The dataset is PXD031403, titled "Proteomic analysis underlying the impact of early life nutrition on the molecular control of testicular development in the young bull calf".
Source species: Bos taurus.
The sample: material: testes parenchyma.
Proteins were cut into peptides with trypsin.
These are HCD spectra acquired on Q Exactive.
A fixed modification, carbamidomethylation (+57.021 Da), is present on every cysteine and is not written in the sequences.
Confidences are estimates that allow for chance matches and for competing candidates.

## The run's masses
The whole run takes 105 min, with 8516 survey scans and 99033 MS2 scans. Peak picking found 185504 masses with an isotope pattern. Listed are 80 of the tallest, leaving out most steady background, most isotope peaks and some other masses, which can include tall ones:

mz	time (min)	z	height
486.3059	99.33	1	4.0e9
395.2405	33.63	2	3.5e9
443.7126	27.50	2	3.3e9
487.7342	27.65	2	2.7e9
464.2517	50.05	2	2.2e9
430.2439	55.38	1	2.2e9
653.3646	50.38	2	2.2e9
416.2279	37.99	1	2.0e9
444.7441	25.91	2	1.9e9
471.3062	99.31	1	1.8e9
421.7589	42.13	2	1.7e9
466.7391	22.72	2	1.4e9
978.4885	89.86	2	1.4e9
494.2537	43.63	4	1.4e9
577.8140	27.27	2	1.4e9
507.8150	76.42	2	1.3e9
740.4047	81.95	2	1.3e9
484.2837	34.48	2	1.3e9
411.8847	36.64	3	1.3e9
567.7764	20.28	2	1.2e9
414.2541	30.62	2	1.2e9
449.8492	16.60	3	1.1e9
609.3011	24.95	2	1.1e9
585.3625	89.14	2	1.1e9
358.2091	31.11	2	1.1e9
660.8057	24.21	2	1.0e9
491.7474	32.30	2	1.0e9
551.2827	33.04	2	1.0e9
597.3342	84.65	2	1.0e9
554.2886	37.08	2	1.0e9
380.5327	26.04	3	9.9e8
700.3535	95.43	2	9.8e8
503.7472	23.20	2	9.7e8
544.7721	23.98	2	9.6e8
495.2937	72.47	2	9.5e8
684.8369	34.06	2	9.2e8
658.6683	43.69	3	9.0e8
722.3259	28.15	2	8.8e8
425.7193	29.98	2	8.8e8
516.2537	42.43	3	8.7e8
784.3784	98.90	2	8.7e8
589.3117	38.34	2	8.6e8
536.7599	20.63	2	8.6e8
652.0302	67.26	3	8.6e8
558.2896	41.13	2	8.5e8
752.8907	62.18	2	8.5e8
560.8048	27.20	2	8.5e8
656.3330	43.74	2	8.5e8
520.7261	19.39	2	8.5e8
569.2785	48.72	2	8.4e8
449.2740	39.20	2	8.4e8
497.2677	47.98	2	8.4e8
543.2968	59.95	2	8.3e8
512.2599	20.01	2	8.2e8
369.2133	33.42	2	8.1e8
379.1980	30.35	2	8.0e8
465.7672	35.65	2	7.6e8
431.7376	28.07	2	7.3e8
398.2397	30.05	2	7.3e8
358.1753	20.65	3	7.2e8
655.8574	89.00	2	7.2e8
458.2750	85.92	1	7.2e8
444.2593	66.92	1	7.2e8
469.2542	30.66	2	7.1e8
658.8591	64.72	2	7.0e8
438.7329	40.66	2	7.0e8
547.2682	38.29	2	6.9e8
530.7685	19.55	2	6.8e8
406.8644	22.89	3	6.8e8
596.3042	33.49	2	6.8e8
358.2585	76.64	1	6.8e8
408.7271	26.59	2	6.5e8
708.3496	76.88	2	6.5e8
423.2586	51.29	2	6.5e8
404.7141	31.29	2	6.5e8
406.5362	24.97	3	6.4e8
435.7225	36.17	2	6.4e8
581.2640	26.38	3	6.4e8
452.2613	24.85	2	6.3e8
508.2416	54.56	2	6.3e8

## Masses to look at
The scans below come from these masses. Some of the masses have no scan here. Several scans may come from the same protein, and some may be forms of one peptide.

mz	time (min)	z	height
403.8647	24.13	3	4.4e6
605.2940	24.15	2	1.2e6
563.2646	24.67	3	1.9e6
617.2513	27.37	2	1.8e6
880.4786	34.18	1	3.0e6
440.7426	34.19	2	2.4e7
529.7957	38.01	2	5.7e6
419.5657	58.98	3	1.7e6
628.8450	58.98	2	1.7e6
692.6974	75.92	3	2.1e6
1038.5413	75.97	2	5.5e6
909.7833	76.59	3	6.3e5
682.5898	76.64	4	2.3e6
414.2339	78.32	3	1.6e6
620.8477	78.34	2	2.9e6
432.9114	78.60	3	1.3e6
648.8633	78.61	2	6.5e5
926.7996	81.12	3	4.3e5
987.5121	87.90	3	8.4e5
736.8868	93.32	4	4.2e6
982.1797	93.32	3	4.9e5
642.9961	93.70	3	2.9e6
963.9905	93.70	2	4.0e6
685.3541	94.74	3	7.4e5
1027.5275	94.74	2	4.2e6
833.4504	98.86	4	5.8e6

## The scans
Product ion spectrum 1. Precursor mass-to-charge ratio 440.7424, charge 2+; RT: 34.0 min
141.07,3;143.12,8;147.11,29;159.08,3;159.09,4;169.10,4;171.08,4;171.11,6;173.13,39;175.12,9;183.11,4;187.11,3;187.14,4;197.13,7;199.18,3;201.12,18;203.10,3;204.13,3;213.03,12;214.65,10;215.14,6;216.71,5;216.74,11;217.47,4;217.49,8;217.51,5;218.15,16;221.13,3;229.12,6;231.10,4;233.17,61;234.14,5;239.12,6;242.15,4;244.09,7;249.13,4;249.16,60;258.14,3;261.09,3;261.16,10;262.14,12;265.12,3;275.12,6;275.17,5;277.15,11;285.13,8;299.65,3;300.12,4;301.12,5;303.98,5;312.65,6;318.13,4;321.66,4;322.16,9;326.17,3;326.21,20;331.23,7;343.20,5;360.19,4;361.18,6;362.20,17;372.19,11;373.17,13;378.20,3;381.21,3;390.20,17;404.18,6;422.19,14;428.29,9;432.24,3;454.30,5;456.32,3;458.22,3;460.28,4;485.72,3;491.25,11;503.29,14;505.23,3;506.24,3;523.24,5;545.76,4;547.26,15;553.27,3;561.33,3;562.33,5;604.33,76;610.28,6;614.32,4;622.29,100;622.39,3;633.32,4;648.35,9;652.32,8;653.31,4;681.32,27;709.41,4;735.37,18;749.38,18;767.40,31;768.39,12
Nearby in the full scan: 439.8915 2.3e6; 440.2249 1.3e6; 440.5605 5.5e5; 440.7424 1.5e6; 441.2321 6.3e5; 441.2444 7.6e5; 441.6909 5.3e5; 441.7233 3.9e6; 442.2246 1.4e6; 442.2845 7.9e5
Putative peptide: LYTLQDK [99%]
From: Fatty acid synthase (FASN, Q71SP7)
Fragment assignments:
| m/z | ion |
|---|---|
| 147.11 | y1 |
| 249.16 | a2 |
| 262.14 | y2 |
| 277.15 | b2 |
| 360.19 | b3-H2O |
| 372.19 | y3-H2O |
| 373.17 | y3-NH3 |
| 378.20 | b3 |
| 390.20 | y3 |
| 432.24 | precursor-NH3++ |
| 458.22 | internal TLQD |
| 503.29 | y4 |
| 604.33 | y5 |
| 749.38 | y6-H2O |
| 767.40 | y6 |
Further peaks fit a co-eluting peptide: FHHTFSTEIAK, charge 3, m/z 439.89; its peaks: y2 218.15, b2 285.13, y3 331.23, b3 422.19, y4 460.28, b4 523.24, y5 561.33

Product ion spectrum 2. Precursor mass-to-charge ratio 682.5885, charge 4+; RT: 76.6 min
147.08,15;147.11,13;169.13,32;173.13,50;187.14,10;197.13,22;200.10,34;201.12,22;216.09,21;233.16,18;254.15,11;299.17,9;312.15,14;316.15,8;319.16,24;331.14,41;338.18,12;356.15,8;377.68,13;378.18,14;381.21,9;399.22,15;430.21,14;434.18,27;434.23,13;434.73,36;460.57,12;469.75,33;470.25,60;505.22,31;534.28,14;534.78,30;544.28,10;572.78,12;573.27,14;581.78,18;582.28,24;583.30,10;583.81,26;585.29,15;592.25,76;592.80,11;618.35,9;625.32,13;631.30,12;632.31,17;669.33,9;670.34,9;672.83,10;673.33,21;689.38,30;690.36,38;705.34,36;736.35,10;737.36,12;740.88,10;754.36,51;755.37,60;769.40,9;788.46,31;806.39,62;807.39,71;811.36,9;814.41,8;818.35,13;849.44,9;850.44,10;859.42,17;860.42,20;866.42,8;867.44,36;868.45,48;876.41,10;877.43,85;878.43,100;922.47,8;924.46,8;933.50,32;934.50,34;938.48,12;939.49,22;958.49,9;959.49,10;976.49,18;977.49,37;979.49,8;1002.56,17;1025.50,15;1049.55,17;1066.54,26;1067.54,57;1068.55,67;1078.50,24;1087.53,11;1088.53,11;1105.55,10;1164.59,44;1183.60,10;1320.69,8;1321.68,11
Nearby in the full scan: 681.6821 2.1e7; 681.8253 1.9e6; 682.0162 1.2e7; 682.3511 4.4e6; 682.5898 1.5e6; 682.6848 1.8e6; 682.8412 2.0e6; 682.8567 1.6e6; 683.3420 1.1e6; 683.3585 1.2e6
Putative peptide: LFDNRYGPDPATPVDPTTAIHLCR via the M+1 peak [85%]
From: a variant or close relative of Fatty acid synthase (FASN, Q71SP7)
Fragment assignments:
| m/z | ion |
|---|---|
| 233.16 | a2 |
| 460.57 | y12+++ |
| 534.78 | y9++ |
| 583.30 | y10-H2O++ |
| 583.81 | y10-H2O++ isotope |
| 585.29 | y4 |
| 690.36 | y12++ |
| 740.88 | y13++ |
| 769.40 | y6 |
| 866.42 | b7 |
| 878.43 | b16++ |
| 922.47 | y17-NH3++ |
| 959.49 | y18++ |
| 1068.55 | y9 |
| 1078.50 | b9 |
| 1183.60 | y10 |

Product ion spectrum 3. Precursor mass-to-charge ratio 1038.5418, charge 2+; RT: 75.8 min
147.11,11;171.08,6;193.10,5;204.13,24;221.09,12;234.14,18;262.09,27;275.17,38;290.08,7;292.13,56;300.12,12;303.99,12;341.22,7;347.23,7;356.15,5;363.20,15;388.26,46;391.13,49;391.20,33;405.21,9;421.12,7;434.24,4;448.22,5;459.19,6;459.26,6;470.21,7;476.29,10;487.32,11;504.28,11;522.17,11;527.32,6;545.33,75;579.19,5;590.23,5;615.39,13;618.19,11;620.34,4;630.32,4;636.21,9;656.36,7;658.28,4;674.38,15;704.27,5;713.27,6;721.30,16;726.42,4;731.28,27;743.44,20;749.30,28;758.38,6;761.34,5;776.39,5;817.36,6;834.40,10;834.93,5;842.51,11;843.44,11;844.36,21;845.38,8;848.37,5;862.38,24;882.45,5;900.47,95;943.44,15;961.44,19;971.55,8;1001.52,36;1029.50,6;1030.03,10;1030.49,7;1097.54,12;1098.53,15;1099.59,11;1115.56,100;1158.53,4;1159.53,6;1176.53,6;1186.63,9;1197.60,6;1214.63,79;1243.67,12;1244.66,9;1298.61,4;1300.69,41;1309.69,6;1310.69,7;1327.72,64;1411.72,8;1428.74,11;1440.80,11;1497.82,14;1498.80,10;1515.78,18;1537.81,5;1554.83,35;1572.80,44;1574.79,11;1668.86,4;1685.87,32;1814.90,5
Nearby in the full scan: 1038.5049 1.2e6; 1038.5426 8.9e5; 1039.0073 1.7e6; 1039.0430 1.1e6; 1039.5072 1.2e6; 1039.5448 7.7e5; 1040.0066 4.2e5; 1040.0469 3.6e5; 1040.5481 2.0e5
Putative peptide: GYAVLGSQGGSQEVQQVLAGK [99%]
From: a variant or close relative of Fatty acid synthase (FASN, Q71SP7)
Fragment assignments:
| m/z | ion |
|---|---|
| 147.11 | y1 |
| 193.10 | a2 |
| 204.13 | y2 |
| 221.09 | b2 |
| 275.17 | y3 |
| 292.13 | b3 |
| 341.22 | internal QVL |
| 363.20 | a4 |
| 388.26 | y4 |
| 391.20 | b4 |
| 476.29 | a5 |
| 487.32 | y5 |
| 504.28 | b5 |
| 615.39 | y6 |
| 630.32 | b7-H2O |
| 726.42 | y7-NH3 |
| 743.44 | y7 |
| 758.38 | y15++ |
| 776.39 | b8 |
| 834.93 | y17-NH3++ |
| 842.51 | y8 |
| 843.44 | y17++ |
| 971.55 | y9 |
| 1001.52 | y20-NH3++ |
| 1030.03 | precursor-NH3++ |
| 1186.63 | y11 |
| 1243.67 | y12 |
| 1300.69 | y13 |
| 1411.72 | y14-NH3 |
| 1428.74 | y14 |
| 1515.78 | y15 |
| 1572.80 | y16 |
| 1668.86 | y17-NH3 |
| 1685.87 | y17 |
Further peaks fit a co-eluting peptide: TCEMGGLLVNTPEEPTLSK, charge 2, m/z 1038.51; its peaks: y2 234.14, b2 262.09, y3 347.23, b3 391.13, b4 522.17, y5 545.33, b5 579.19, b6 636.21, b7 749.30, b8 862.38, y8 900.47, b9 961.44, y10 1115.56, b11 1176.53, y11 1214.63, y12 1327.72, y13 1440.80, y14 1497.82, y15 1554.83

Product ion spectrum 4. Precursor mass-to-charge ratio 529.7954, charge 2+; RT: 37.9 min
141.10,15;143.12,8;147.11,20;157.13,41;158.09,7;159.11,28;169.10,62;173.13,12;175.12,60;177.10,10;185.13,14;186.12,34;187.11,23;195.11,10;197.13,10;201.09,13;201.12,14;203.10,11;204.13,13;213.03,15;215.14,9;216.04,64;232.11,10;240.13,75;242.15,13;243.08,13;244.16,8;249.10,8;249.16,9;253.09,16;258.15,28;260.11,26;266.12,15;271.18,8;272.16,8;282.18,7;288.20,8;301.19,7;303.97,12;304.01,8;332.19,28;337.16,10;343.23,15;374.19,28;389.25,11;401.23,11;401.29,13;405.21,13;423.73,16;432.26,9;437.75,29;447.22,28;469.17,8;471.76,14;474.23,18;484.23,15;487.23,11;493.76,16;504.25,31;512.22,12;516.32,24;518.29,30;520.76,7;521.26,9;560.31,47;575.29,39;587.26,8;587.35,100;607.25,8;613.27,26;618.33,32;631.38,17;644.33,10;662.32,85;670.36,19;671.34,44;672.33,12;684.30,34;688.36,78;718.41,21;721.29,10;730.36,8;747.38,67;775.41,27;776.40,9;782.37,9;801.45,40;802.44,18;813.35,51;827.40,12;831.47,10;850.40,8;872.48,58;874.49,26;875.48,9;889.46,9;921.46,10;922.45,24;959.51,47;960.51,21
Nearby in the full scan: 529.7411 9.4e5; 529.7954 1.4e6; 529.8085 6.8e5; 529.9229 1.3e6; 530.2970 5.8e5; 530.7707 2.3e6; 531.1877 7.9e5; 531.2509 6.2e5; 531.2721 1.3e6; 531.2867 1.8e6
Putative peptide: VSAIQIDGAGK [99%]
From: TOR1AIP2 protein (TOR1AIP2, A5PKH0)
Fragment assignments:
| m/z | ion |
|---|---|
| 147.11 | y1 |
| 159.11 | a2 |
| 169.10 | b2-H2O |
| 186.12 | y2-H2O |
| 187.11 | b2 |
| 204.13 | y2 |
| 240.13 | b3-H2O |
| 258.15 | b3 |
| 272.16 | internal SAI |
| 332.19 | y4 |
| 401.23 | y8++ |
| 447.22 | y5 |
| 560.31 | y6 |
| 670.36 | y7-H2O |
| 671.34 | y7-NH3 |
| 688.36 | y7 |
| 801.45 | y8 |
| 872.48 | y9 |
| 959.51 | y10 |
Further peaks fit a co-eluting peptide: HQAFEAELSANQSR, charge 3, m/z 529.92; its peaks: y1 175.12, b2 266.12, b3 337.16, b4 484.23, y4 504.25, y5 575.29, b5 613.27, y6 662.32, y7 775.41, b7 813.35

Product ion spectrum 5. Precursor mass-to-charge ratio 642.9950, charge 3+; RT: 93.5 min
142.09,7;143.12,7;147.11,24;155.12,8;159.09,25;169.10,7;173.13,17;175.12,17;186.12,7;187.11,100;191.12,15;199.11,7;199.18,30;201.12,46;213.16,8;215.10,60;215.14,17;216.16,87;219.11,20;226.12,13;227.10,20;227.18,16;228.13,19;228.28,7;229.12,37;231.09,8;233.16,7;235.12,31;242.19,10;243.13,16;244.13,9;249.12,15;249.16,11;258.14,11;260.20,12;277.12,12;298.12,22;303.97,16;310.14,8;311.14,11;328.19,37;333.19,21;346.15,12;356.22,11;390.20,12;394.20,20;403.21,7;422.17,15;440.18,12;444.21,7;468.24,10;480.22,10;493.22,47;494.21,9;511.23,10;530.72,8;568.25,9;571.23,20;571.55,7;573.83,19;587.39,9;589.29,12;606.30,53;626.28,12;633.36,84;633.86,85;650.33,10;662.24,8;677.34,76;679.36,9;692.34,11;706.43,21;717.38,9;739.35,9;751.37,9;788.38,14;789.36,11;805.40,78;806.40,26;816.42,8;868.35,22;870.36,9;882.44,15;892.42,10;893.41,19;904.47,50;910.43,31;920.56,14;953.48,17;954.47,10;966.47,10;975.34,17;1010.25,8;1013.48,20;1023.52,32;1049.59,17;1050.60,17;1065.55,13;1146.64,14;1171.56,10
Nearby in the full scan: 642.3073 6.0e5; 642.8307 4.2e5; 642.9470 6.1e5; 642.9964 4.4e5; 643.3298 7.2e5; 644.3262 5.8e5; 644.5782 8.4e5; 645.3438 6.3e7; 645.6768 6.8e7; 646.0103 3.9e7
Putative peptide: VGDPQELNGIVQALCGTR [99%]
From: Fatty acid synthase (FASN, Q71SP7)
Fragment assignments:
| m/z | ion |
|---|---|
| 175.12 | y1 |
| 244.13 | a3 |
| 333.19 | y3 |
| 394.20 | y7-H2O++ |
| 403.21 | y7++ |
| 468.24 | internal PQEL |
| 493.22 | y4 |
| 606.30 | y5 |
| 626.28 | b6 |
| 677.34 | y6 |
| 739.35 | b7 |
| 788.38 | y7-NH3 |
| 805.40 | y7 |
| 882.44 | a9 |
| 892.42 | b9-H2O |
| 893.41 | b9-NH3 |
| 904.47 | y8 |
| 910.43 | b9 |
| 1023.52 | b10 |

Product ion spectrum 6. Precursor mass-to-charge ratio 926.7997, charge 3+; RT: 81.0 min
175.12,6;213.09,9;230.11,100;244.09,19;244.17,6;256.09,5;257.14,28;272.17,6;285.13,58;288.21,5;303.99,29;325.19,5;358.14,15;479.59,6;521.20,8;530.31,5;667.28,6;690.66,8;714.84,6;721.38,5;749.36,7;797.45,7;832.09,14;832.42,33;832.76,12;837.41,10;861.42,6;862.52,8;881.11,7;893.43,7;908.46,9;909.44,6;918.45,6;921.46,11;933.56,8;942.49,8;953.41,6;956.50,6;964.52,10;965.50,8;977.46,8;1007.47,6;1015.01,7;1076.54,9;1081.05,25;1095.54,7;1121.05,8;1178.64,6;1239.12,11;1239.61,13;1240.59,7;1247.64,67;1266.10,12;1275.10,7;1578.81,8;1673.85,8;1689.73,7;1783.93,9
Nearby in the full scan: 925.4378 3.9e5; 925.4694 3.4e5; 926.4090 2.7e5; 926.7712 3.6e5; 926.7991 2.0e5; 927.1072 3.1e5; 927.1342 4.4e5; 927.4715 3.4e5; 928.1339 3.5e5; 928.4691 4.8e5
Putative peptide: HFPLEQDKPEEQTEHAFINVLTR [90%]
From: Fatty acid synthase (FASN, Q71SP7)
Fragment assignments:
| m/z | ion |
|---|---|
| 175.12 | y1 |
| 257.14 | a2 |
| 285.13 | b2 |
| 862.52 | y7 |
| 881.11 | y22+++ |
| 933.56 | y8 |
| 956.50 | y16++ |
| 1239.12 | y21-NH3++ |
| 1247.64 | y21++ |
| 1783.93 | y15 |

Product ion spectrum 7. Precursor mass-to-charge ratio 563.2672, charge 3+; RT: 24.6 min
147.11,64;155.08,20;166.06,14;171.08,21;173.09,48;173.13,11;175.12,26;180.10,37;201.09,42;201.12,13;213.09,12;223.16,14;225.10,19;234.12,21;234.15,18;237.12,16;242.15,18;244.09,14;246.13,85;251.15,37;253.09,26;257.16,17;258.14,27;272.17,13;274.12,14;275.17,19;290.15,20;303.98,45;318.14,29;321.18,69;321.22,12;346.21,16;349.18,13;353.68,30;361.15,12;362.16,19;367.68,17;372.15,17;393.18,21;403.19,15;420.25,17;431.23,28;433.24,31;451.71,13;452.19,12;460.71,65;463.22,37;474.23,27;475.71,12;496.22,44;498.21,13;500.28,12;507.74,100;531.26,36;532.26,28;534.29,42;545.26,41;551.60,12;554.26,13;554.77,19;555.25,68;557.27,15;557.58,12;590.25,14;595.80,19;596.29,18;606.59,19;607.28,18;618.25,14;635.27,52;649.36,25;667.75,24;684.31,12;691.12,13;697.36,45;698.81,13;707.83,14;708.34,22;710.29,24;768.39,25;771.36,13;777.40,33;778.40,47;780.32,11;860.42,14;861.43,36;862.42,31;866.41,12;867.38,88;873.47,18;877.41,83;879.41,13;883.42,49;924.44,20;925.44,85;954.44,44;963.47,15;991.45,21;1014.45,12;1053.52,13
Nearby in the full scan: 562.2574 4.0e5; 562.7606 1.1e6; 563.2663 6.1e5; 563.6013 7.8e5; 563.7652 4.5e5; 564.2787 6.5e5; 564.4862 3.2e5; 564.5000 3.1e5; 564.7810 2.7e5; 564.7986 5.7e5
Putative peptide: CLSHHVADAYTSAQK [99%]
From: TOR1AIP2 protein (TOR1AIP2, A5PKH0)
Fragment assignments:
| m/z | ion |
|---|---|
| 147.11 | y1 |
| 246.13 | a2 |
| 257.16 | y2-H2O |
| 258.14 | y2-NH3 |
| 274.12 | b2 |
| 275.17 | y2 |
| 318.14 | b5++ |
| 346.21 | y3 |
| 349.18 | y6++ |
| 361.15 | b3 |
| 362.16 | internal SHH |
| 367.68 | b6++ |
| 403.19 | b7++ |
| 433.24 | y4 |
| 451.71 | b8-H2O++ |
| 460.71 | b8++ |
| 496.22 | b9++ |
| 498.21 | b4 |
| 534.29 | y5 |
| 557.27 | precursor-H2O+++ |
| 595.80 | y11++ |
| 607.28 | a5 |
| 635.27 | b5 |
| 697.36 | y6 |
| 707.83 | y13++ |
| 768.39 | y7 |
| 883.42 | y8 |
| 954.44 | y9 |
| 991.45 | b9 |
| 1053.52 | y10 |
Further peaks fit a co-eluting peptide: AEM[+15.9949]EDLVSSK, charge 2, m/z 562.76; its peaks: b2 201.09, y2 234.15, y3 321.18, y4 420.25, y7 777.40, y8 924.44

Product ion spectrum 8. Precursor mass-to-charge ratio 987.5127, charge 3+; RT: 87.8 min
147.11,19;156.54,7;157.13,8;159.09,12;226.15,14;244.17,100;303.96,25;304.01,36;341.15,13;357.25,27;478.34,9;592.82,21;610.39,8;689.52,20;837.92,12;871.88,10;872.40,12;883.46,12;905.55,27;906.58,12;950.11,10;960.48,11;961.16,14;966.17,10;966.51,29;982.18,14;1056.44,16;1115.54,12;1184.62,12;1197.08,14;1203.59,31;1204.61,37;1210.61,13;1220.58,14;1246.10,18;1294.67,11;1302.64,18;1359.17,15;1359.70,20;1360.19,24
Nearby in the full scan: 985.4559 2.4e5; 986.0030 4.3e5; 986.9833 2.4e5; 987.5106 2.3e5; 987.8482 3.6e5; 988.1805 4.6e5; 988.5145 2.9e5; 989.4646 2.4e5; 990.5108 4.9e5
Putative peptide: ALDQNM[+15.9949]EHTPVVFEDVTLHQAVILPK [90%]
From: Fatty acid synthase (FASN, Q71SP7)
Fragment assignments:
| m/z | ion |
|---|---|
| 147.11 | y1 |
| 157.13 | a2 |
| 226.15 | y2-H2O |
| 244.17 | y2 |
| 357.25 | y3 |
| 871.88 | b15++ |
| 905.55 | y8 |
| 966.17 | precursor-CH4SO+++ |
| 966.51 | precursor-CH4SO+++ isotope |
| 1056.44 | b9 |
| 1246.10 | b22++ |
| 1302.64 | b23++ |
| 1359.17 | b24++ |

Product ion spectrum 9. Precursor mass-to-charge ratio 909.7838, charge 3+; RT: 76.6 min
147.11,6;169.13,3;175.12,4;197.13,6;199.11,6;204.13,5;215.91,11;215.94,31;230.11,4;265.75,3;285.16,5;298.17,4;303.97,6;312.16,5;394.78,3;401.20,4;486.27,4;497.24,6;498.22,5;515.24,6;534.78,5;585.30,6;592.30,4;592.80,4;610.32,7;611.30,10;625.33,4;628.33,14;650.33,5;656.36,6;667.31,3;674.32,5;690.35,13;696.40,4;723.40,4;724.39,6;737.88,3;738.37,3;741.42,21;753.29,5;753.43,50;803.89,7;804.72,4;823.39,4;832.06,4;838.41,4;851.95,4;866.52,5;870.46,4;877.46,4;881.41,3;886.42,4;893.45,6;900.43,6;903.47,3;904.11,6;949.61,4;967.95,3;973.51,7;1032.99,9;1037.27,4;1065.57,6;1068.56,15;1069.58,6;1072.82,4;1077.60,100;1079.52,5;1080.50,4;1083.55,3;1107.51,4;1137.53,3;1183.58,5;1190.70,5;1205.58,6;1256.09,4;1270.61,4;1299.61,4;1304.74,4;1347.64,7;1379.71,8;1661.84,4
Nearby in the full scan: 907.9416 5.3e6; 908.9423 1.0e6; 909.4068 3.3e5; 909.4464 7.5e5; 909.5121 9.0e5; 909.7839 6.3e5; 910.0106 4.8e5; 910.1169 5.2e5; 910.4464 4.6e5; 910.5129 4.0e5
Putative peptide: LFDNRYGPDPATPVDPTTAIHLCR via the M+1 peak [90%]
From: a variant or close relative of Fatty acid synthase (FASN, Q71SP7)
Fragment assignments:
| m/z | ion |
|---|---|
| 175.12 | y1 |
| 486.27 | y8++ |
| 534.78 | y9++ |
| 585.30 | y4 |
| 592.30 | y10++ |
| 592.80 | y10++ isotope |
| 628.33 | b5-H2O |
| 674.32 | b12++ |
| 690.35 | y12++ |
| 870.46 | y7 |
| 1068.56 | y9 |
| 1183.58 | y10 |
| 1347.64 | b12 |
| 1379.71 | y12 |

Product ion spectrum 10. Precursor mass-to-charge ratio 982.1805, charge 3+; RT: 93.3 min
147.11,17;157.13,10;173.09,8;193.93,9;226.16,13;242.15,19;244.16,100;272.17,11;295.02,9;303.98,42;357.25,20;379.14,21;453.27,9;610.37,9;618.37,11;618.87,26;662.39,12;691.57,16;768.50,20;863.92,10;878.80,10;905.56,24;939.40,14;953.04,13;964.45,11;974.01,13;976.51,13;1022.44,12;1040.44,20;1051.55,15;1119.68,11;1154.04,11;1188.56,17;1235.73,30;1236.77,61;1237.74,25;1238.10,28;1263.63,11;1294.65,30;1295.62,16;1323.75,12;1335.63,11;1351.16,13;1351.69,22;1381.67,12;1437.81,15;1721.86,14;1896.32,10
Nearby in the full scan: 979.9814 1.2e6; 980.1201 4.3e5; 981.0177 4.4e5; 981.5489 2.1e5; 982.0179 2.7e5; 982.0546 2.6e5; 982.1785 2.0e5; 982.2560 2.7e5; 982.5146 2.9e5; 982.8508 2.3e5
Compared with scan 8, this peptide measures about 16.00 Da lighter. Shared peaks include scan 8's y1, y2, y3 and y8. Moved by the same mass, divided by the ion's charge: that scan's b9 to 1040.44, b22++ to 1238.10, b23++ to 1294.65.
Putative peptide: ALDQNMEHTPVVFEDVTLHQAVILPK [90%]
From: Fatty acid synthase (FASN, Q71SP7)
Fragment assignments:
| m/z | ion |
|---|---|
| 147.11 | y1 |
| 157.13 | a2 |
| 226.16 | y2-H2O |
| 244.16 | y2 |
| 357.25 | y3 |
| 768.50 | y7 |
| 905.56 | y8 |
| 939.40 | b8 |
| 953.04 | y17++ |
| 976.51 | precursor-NH3+++ |
| 1022.44 | b9-H2O |
| 1040.44 | b9 |
| 1119.68 | y10 |
| 1188.56 | b21++ |
| 1238.10 | b22++ |
| 1294.65 | b23++ |
| 1335.63 | b12 |

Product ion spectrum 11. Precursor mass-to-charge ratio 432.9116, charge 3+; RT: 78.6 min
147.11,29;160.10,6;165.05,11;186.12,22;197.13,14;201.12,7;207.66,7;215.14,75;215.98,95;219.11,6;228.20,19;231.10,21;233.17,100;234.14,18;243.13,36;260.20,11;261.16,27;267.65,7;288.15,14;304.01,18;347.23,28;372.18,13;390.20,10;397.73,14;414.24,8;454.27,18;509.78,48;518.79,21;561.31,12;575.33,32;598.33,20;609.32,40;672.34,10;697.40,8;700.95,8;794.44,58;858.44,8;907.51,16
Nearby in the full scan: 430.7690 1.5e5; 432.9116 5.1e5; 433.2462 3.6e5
Putative peptide: FLEIGKFDLSK [99%]
From: Fatty acid synthase (FASN, Q71SP7)
Fragment assignments:
| m/z | ion |
|---|---|
| 147.11 | y1 |
| 186.12 | internal GK |
| 201.12 | internal LS |
| 215.14 | internal LE-CO |
| 233.17 | a2 |
| 234.14 | y2 |
| 243.13 | internal LE |
| 261.16 | b2 |
| 347.23 | y3 |
| 390.20 | b3 |
| 397.73 | y7++ |
| 454.27 | y8++ |
| 509.78 | y9-H2O++ |
| 518.79 | y9++ |
| 575.33 | y10++ |
| 609.32 | y5 |
| 794.44 | y7 |
| 907.51 | y8 |

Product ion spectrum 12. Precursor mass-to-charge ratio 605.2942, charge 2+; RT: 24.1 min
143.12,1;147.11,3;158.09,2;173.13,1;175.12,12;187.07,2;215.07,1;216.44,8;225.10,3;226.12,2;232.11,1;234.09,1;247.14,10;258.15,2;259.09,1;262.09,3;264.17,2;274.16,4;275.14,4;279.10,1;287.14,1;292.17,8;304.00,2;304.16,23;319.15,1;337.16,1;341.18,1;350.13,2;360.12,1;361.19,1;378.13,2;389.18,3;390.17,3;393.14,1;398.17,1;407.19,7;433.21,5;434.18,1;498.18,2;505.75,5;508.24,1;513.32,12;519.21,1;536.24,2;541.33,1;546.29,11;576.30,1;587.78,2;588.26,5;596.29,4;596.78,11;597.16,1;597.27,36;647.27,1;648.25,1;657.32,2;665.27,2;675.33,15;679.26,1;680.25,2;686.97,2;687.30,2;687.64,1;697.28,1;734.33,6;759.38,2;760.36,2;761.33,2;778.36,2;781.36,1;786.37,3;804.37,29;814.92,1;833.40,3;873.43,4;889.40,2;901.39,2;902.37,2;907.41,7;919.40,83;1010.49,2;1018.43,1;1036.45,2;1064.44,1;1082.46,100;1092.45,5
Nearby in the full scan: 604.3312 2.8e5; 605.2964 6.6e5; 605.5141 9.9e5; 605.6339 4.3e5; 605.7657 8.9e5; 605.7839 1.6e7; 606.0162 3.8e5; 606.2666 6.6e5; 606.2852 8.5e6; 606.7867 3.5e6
Putative peptide: QAHNMDPQLR [90%]
From: Fatty acid synthase (FASN, Q71SP7)
Fragment assignments:
| m/z | ion |
|---|---|
| 158.09 | y1-NH3 |
| 175.12 | y1 |
| 319.15 | b3-H2O |
| 337.16 | b3 |
| 434.18 | b4-NH3 |
| 505.75 | y8++ |
| 513.32 | y4 |
| 596.29 | precursor-H2O++ |
| 596.78 | precursor-NH3++ |
| 679.26 | b6-H2O |
| 680.25 | b6-NH3 |
| 697.28 | b6 |
| 759.38 | y6 |
| 873.43 | y7 |
| 1010.49 | y8 |
| 1018.43 | b9-NH3 |
Further peaks fit a co-eluting peptide: KYDEELEER, charge 2, m/z 605.78; its peaks: b2 292.17, y2 304.16, b3 407.19, y3 433.21, b4 536.24, y4 546.29, b5 665.27, y5 675.33, b6 778.36, y6 804.37, b7 907.41, y7 919.40, b8 1036.45, y8 1082.46

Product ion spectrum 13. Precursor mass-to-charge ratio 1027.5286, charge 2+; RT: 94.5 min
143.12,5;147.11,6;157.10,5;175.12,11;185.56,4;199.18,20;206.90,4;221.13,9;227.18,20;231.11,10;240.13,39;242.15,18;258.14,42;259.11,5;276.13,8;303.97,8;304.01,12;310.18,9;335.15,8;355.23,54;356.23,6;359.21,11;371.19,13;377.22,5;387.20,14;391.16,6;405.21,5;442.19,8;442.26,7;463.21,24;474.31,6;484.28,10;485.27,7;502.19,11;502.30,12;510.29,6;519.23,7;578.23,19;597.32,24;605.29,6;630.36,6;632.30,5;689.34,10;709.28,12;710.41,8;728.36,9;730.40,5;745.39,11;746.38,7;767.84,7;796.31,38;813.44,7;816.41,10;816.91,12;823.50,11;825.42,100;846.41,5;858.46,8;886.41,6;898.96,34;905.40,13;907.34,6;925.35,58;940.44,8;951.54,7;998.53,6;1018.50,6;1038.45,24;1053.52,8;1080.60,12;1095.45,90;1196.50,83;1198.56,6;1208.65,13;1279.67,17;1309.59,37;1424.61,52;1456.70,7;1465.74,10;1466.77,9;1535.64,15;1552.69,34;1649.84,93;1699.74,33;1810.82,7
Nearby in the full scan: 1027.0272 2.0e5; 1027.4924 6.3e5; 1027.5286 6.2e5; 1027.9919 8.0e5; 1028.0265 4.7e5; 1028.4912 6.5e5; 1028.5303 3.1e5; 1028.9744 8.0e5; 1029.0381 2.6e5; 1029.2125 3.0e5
Putative peptide: GVTFPSGEAQEQLISSLYK [99%]
From: Fatty acid synthase (FASN, Q71SP7)
Fragment assignments:
| m/z | ion |
|---|---|
| 147.11 | y1 |
| 157.10 | b2 |
| 240.13 | b3-H2O |
| 258.14 | b3 |
| 310.18 | y2 |
| 355.23 | internal QLI |
| 371.19 | internal EQL |
| 377.22 | a4 |
| 387.20 | b4-H2O |
| 405.21 | b4 |
| 442.19 | internal PSGEA |
| 442.26 | internal QLIS |
| 484.28 | internal EQLI |
| 510.29 | y4 |
| 597.32 | y5 |
| 710.41 | y6 |
| 816.41 | y15-H2O++ |
| 816.91 | y15-NH3++ |
| 823.50 | y7 |
| 825.42 | y15++ |
| 846.41 | b9 |
| 898.96 | y16++ |
| 951.54 | y8 |
| 1080.60 | y9 |
| 1208.65 | y10 |
| 1279.67 | y11 |
| 1465.74 | y13 |
| 1649.84 | y15 |

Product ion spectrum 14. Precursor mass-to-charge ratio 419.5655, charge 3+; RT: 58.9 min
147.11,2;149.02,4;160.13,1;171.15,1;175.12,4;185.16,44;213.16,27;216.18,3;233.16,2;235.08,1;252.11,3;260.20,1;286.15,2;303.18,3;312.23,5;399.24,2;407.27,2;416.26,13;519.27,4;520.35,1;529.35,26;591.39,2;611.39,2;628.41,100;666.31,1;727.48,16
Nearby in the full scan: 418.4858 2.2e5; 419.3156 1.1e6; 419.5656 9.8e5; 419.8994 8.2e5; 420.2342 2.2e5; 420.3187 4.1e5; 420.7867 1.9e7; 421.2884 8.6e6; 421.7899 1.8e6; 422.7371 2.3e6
Putative peptide: NHPLGM[+15.9949]AIFLK [90%]
From: Fatty acid synthase (FASN, Q71SP7)
Fragment assignments:
| m/z | ion |
|---|---|
| 147.11 | y1 |
| 235.08 | b2-NH3 |
| 252.11 | b2 |
| 260.20 | y2 |
| 407.27 | y3 |
| 519.27 | b5 |
| 520.35 | y4 |
| 591.39 | y5 |
| 666.31 | b6 |

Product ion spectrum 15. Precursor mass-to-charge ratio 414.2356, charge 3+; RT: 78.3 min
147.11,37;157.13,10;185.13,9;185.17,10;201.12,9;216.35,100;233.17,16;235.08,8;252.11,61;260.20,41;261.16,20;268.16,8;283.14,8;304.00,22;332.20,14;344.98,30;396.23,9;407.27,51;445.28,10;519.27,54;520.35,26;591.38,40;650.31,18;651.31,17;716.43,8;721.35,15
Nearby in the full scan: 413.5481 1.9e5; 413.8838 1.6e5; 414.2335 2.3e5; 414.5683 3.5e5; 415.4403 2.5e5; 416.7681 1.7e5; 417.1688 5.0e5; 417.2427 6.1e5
Relative to scan 14, the neutral mass is about 15.99 Da lighter. Recurring here: scan 14's b2, b5, y1, y2, y3, y4 and y5. Moved by the same mass: that scan's b6 to 650.31.
Putative peptide: NHPLGMAIFLK [99%]
From: Fatty acid synthase (FASN, Q71SP7)
Fragment assignments:
| m/z | ion |
|---|---|
| 147.11 | y1 |
| 157.13 | internal AI-CO |
| 185.13 | internal AI |
| 233.17 | internal IF-CO |
| 235.08 | b2-NH3 |
| 252.11 | b2 |
| 260.20 | y2 |
| 261.16 | internal IF |
| 268.16 | internal PLG |
| 332.20 | internal AIF |
| 407.27 | y3 |
| 519.27 | b5 |
| 520.35 | y4 |
| 591.38 | y5 |
| 650.31 | b6 |
| 721.35 | b7 |

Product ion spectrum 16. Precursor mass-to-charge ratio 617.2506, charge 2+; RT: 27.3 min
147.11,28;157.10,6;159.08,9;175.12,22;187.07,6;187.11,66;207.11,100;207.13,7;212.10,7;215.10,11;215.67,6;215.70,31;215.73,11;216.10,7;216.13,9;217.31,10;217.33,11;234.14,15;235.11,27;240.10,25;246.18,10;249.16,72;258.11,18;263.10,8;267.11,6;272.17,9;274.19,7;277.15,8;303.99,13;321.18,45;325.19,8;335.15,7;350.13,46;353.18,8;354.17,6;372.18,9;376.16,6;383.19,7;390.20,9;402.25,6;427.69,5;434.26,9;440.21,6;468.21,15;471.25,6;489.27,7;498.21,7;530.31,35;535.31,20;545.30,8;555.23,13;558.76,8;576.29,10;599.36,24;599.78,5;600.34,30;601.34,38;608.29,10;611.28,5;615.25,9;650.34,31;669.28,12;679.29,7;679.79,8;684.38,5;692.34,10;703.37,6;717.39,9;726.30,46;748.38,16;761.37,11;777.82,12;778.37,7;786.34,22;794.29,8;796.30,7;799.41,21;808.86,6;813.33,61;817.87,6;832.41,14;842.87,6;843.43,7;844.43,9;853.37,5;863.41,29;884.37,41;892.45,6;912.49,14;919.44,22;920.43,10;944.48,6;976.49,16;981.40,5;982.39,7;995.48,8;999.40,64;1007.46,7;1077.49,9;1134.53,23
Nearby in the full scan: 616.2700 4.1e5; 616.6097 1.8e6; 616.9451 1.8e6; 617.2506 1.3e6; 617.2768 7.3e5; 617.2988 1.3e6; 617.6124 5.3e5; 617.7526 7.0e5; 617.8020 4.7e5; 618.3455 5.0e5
Putative peptide: SFDASGNGYCR [99%]
From: a variant or close relative of Fatty acid synthase (FASN, Q71SP7)
Fragment assignments:
| m/z | ion |
|---|---|
| 175.12 | y1 |
| 207.11 | a2 |
| 216.10 | internal ASG |
| 235.11 | b2 |
| 335.15 | y2 |
| 350.13 | b3 |
| 498.21 | y3 |
| 555.23 | y4 |
| 669.28 | y5 |
| 726.30 | y6 |
| 796.30 | y7-NH3 |
| 813.33 | y7 |
| 884.37 | y8 |
| 999.40 | y9 |

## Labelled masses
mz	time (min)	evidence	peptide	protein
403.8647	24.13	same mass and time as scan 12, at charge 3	QAHNMDPQLR	FASN
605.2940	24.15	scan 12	QAHNMDPQLR	FASN
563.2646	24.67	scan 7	CLSHHVADAYTSAQK	TOR1AIP2
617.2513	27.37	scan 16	SFDASGNGYCR	a variant or close relative of FASN
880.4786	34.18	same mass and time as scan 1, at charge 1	LYTLQDK	FASN
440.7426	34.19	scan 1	LYTLQDK	FASN
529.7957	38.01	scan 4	VSAIQIDGAGK	TOR1AIP2
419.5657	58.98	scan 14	NHPLGM[+15.9949]AIFLK	FASN
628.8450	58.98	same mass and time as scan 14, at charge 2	NHPLGM[+15.9949]AIFLK	FASN
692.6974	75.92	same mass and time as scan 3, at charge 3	GYAVLGSQGGSQEVQQVLAGK	a variant or close relative of FASN
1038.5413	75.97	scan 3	GYAVLGSQGGSQEVQQVLAGK	a variant or close relative of FASN
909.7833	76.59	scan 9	LFDNRYGPDPATPVDPTTAIHLCR via the M+1 peak	a variant or close relative of FASN
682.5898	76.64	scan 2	LFDNRYGPDPATPVDPTTAIHLCR via the M+1 peak	a variant or close relative of FASN
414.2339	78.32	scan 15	NHPLGMAIFLK	FASN
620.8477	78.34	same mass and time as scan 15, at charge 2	NHPLGMAIFLK	FASN
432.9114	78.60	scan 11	FLEIGKFDLSK	FASN
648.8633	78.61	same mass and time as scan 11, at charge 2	FLEIGKFDLSK	FASN
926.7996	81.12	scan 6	HFPLEQDKPEEQTEHAFINVLTR	FASN
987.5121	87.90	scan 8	ALDQNM[+15.9949]EHTPVVFEDVTLHQAVILPK	FASN
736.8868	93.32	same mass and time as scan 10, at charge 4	ALDQNMEHTPVVFEDVTLHQAVILPK	FASN
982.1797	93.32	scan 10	ALDQNMEHTPVVFEDVTLHQAVILPK	FASN
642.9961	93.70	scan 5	VGDPQELNGIVQALCGTR	FASN
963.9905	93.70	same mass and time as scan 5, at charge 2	VGDPQELNGIVQALCGTR	FASN
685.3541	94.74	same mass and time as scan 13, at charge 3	GVTFPSGEAQEQLISSLYK	FASN
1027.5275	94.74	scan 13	GVTFPSGEAQEQLISSLYK	FASN
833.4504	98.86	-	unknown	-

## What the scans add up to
- Scans 1, 2, 3, 5, 6, 8, 9, 10, 11, 12, 13, 14, 15 and 16: 11 peptides of Fatty acid synthase (FASN, Q71SP7) or of its close relatives.
- Scans 4 and 7: 2 peptides of TOR1AIP2 protein (TOR1AIP2, A5PKH0). These scans cover residues 309-334 of its 469 residues.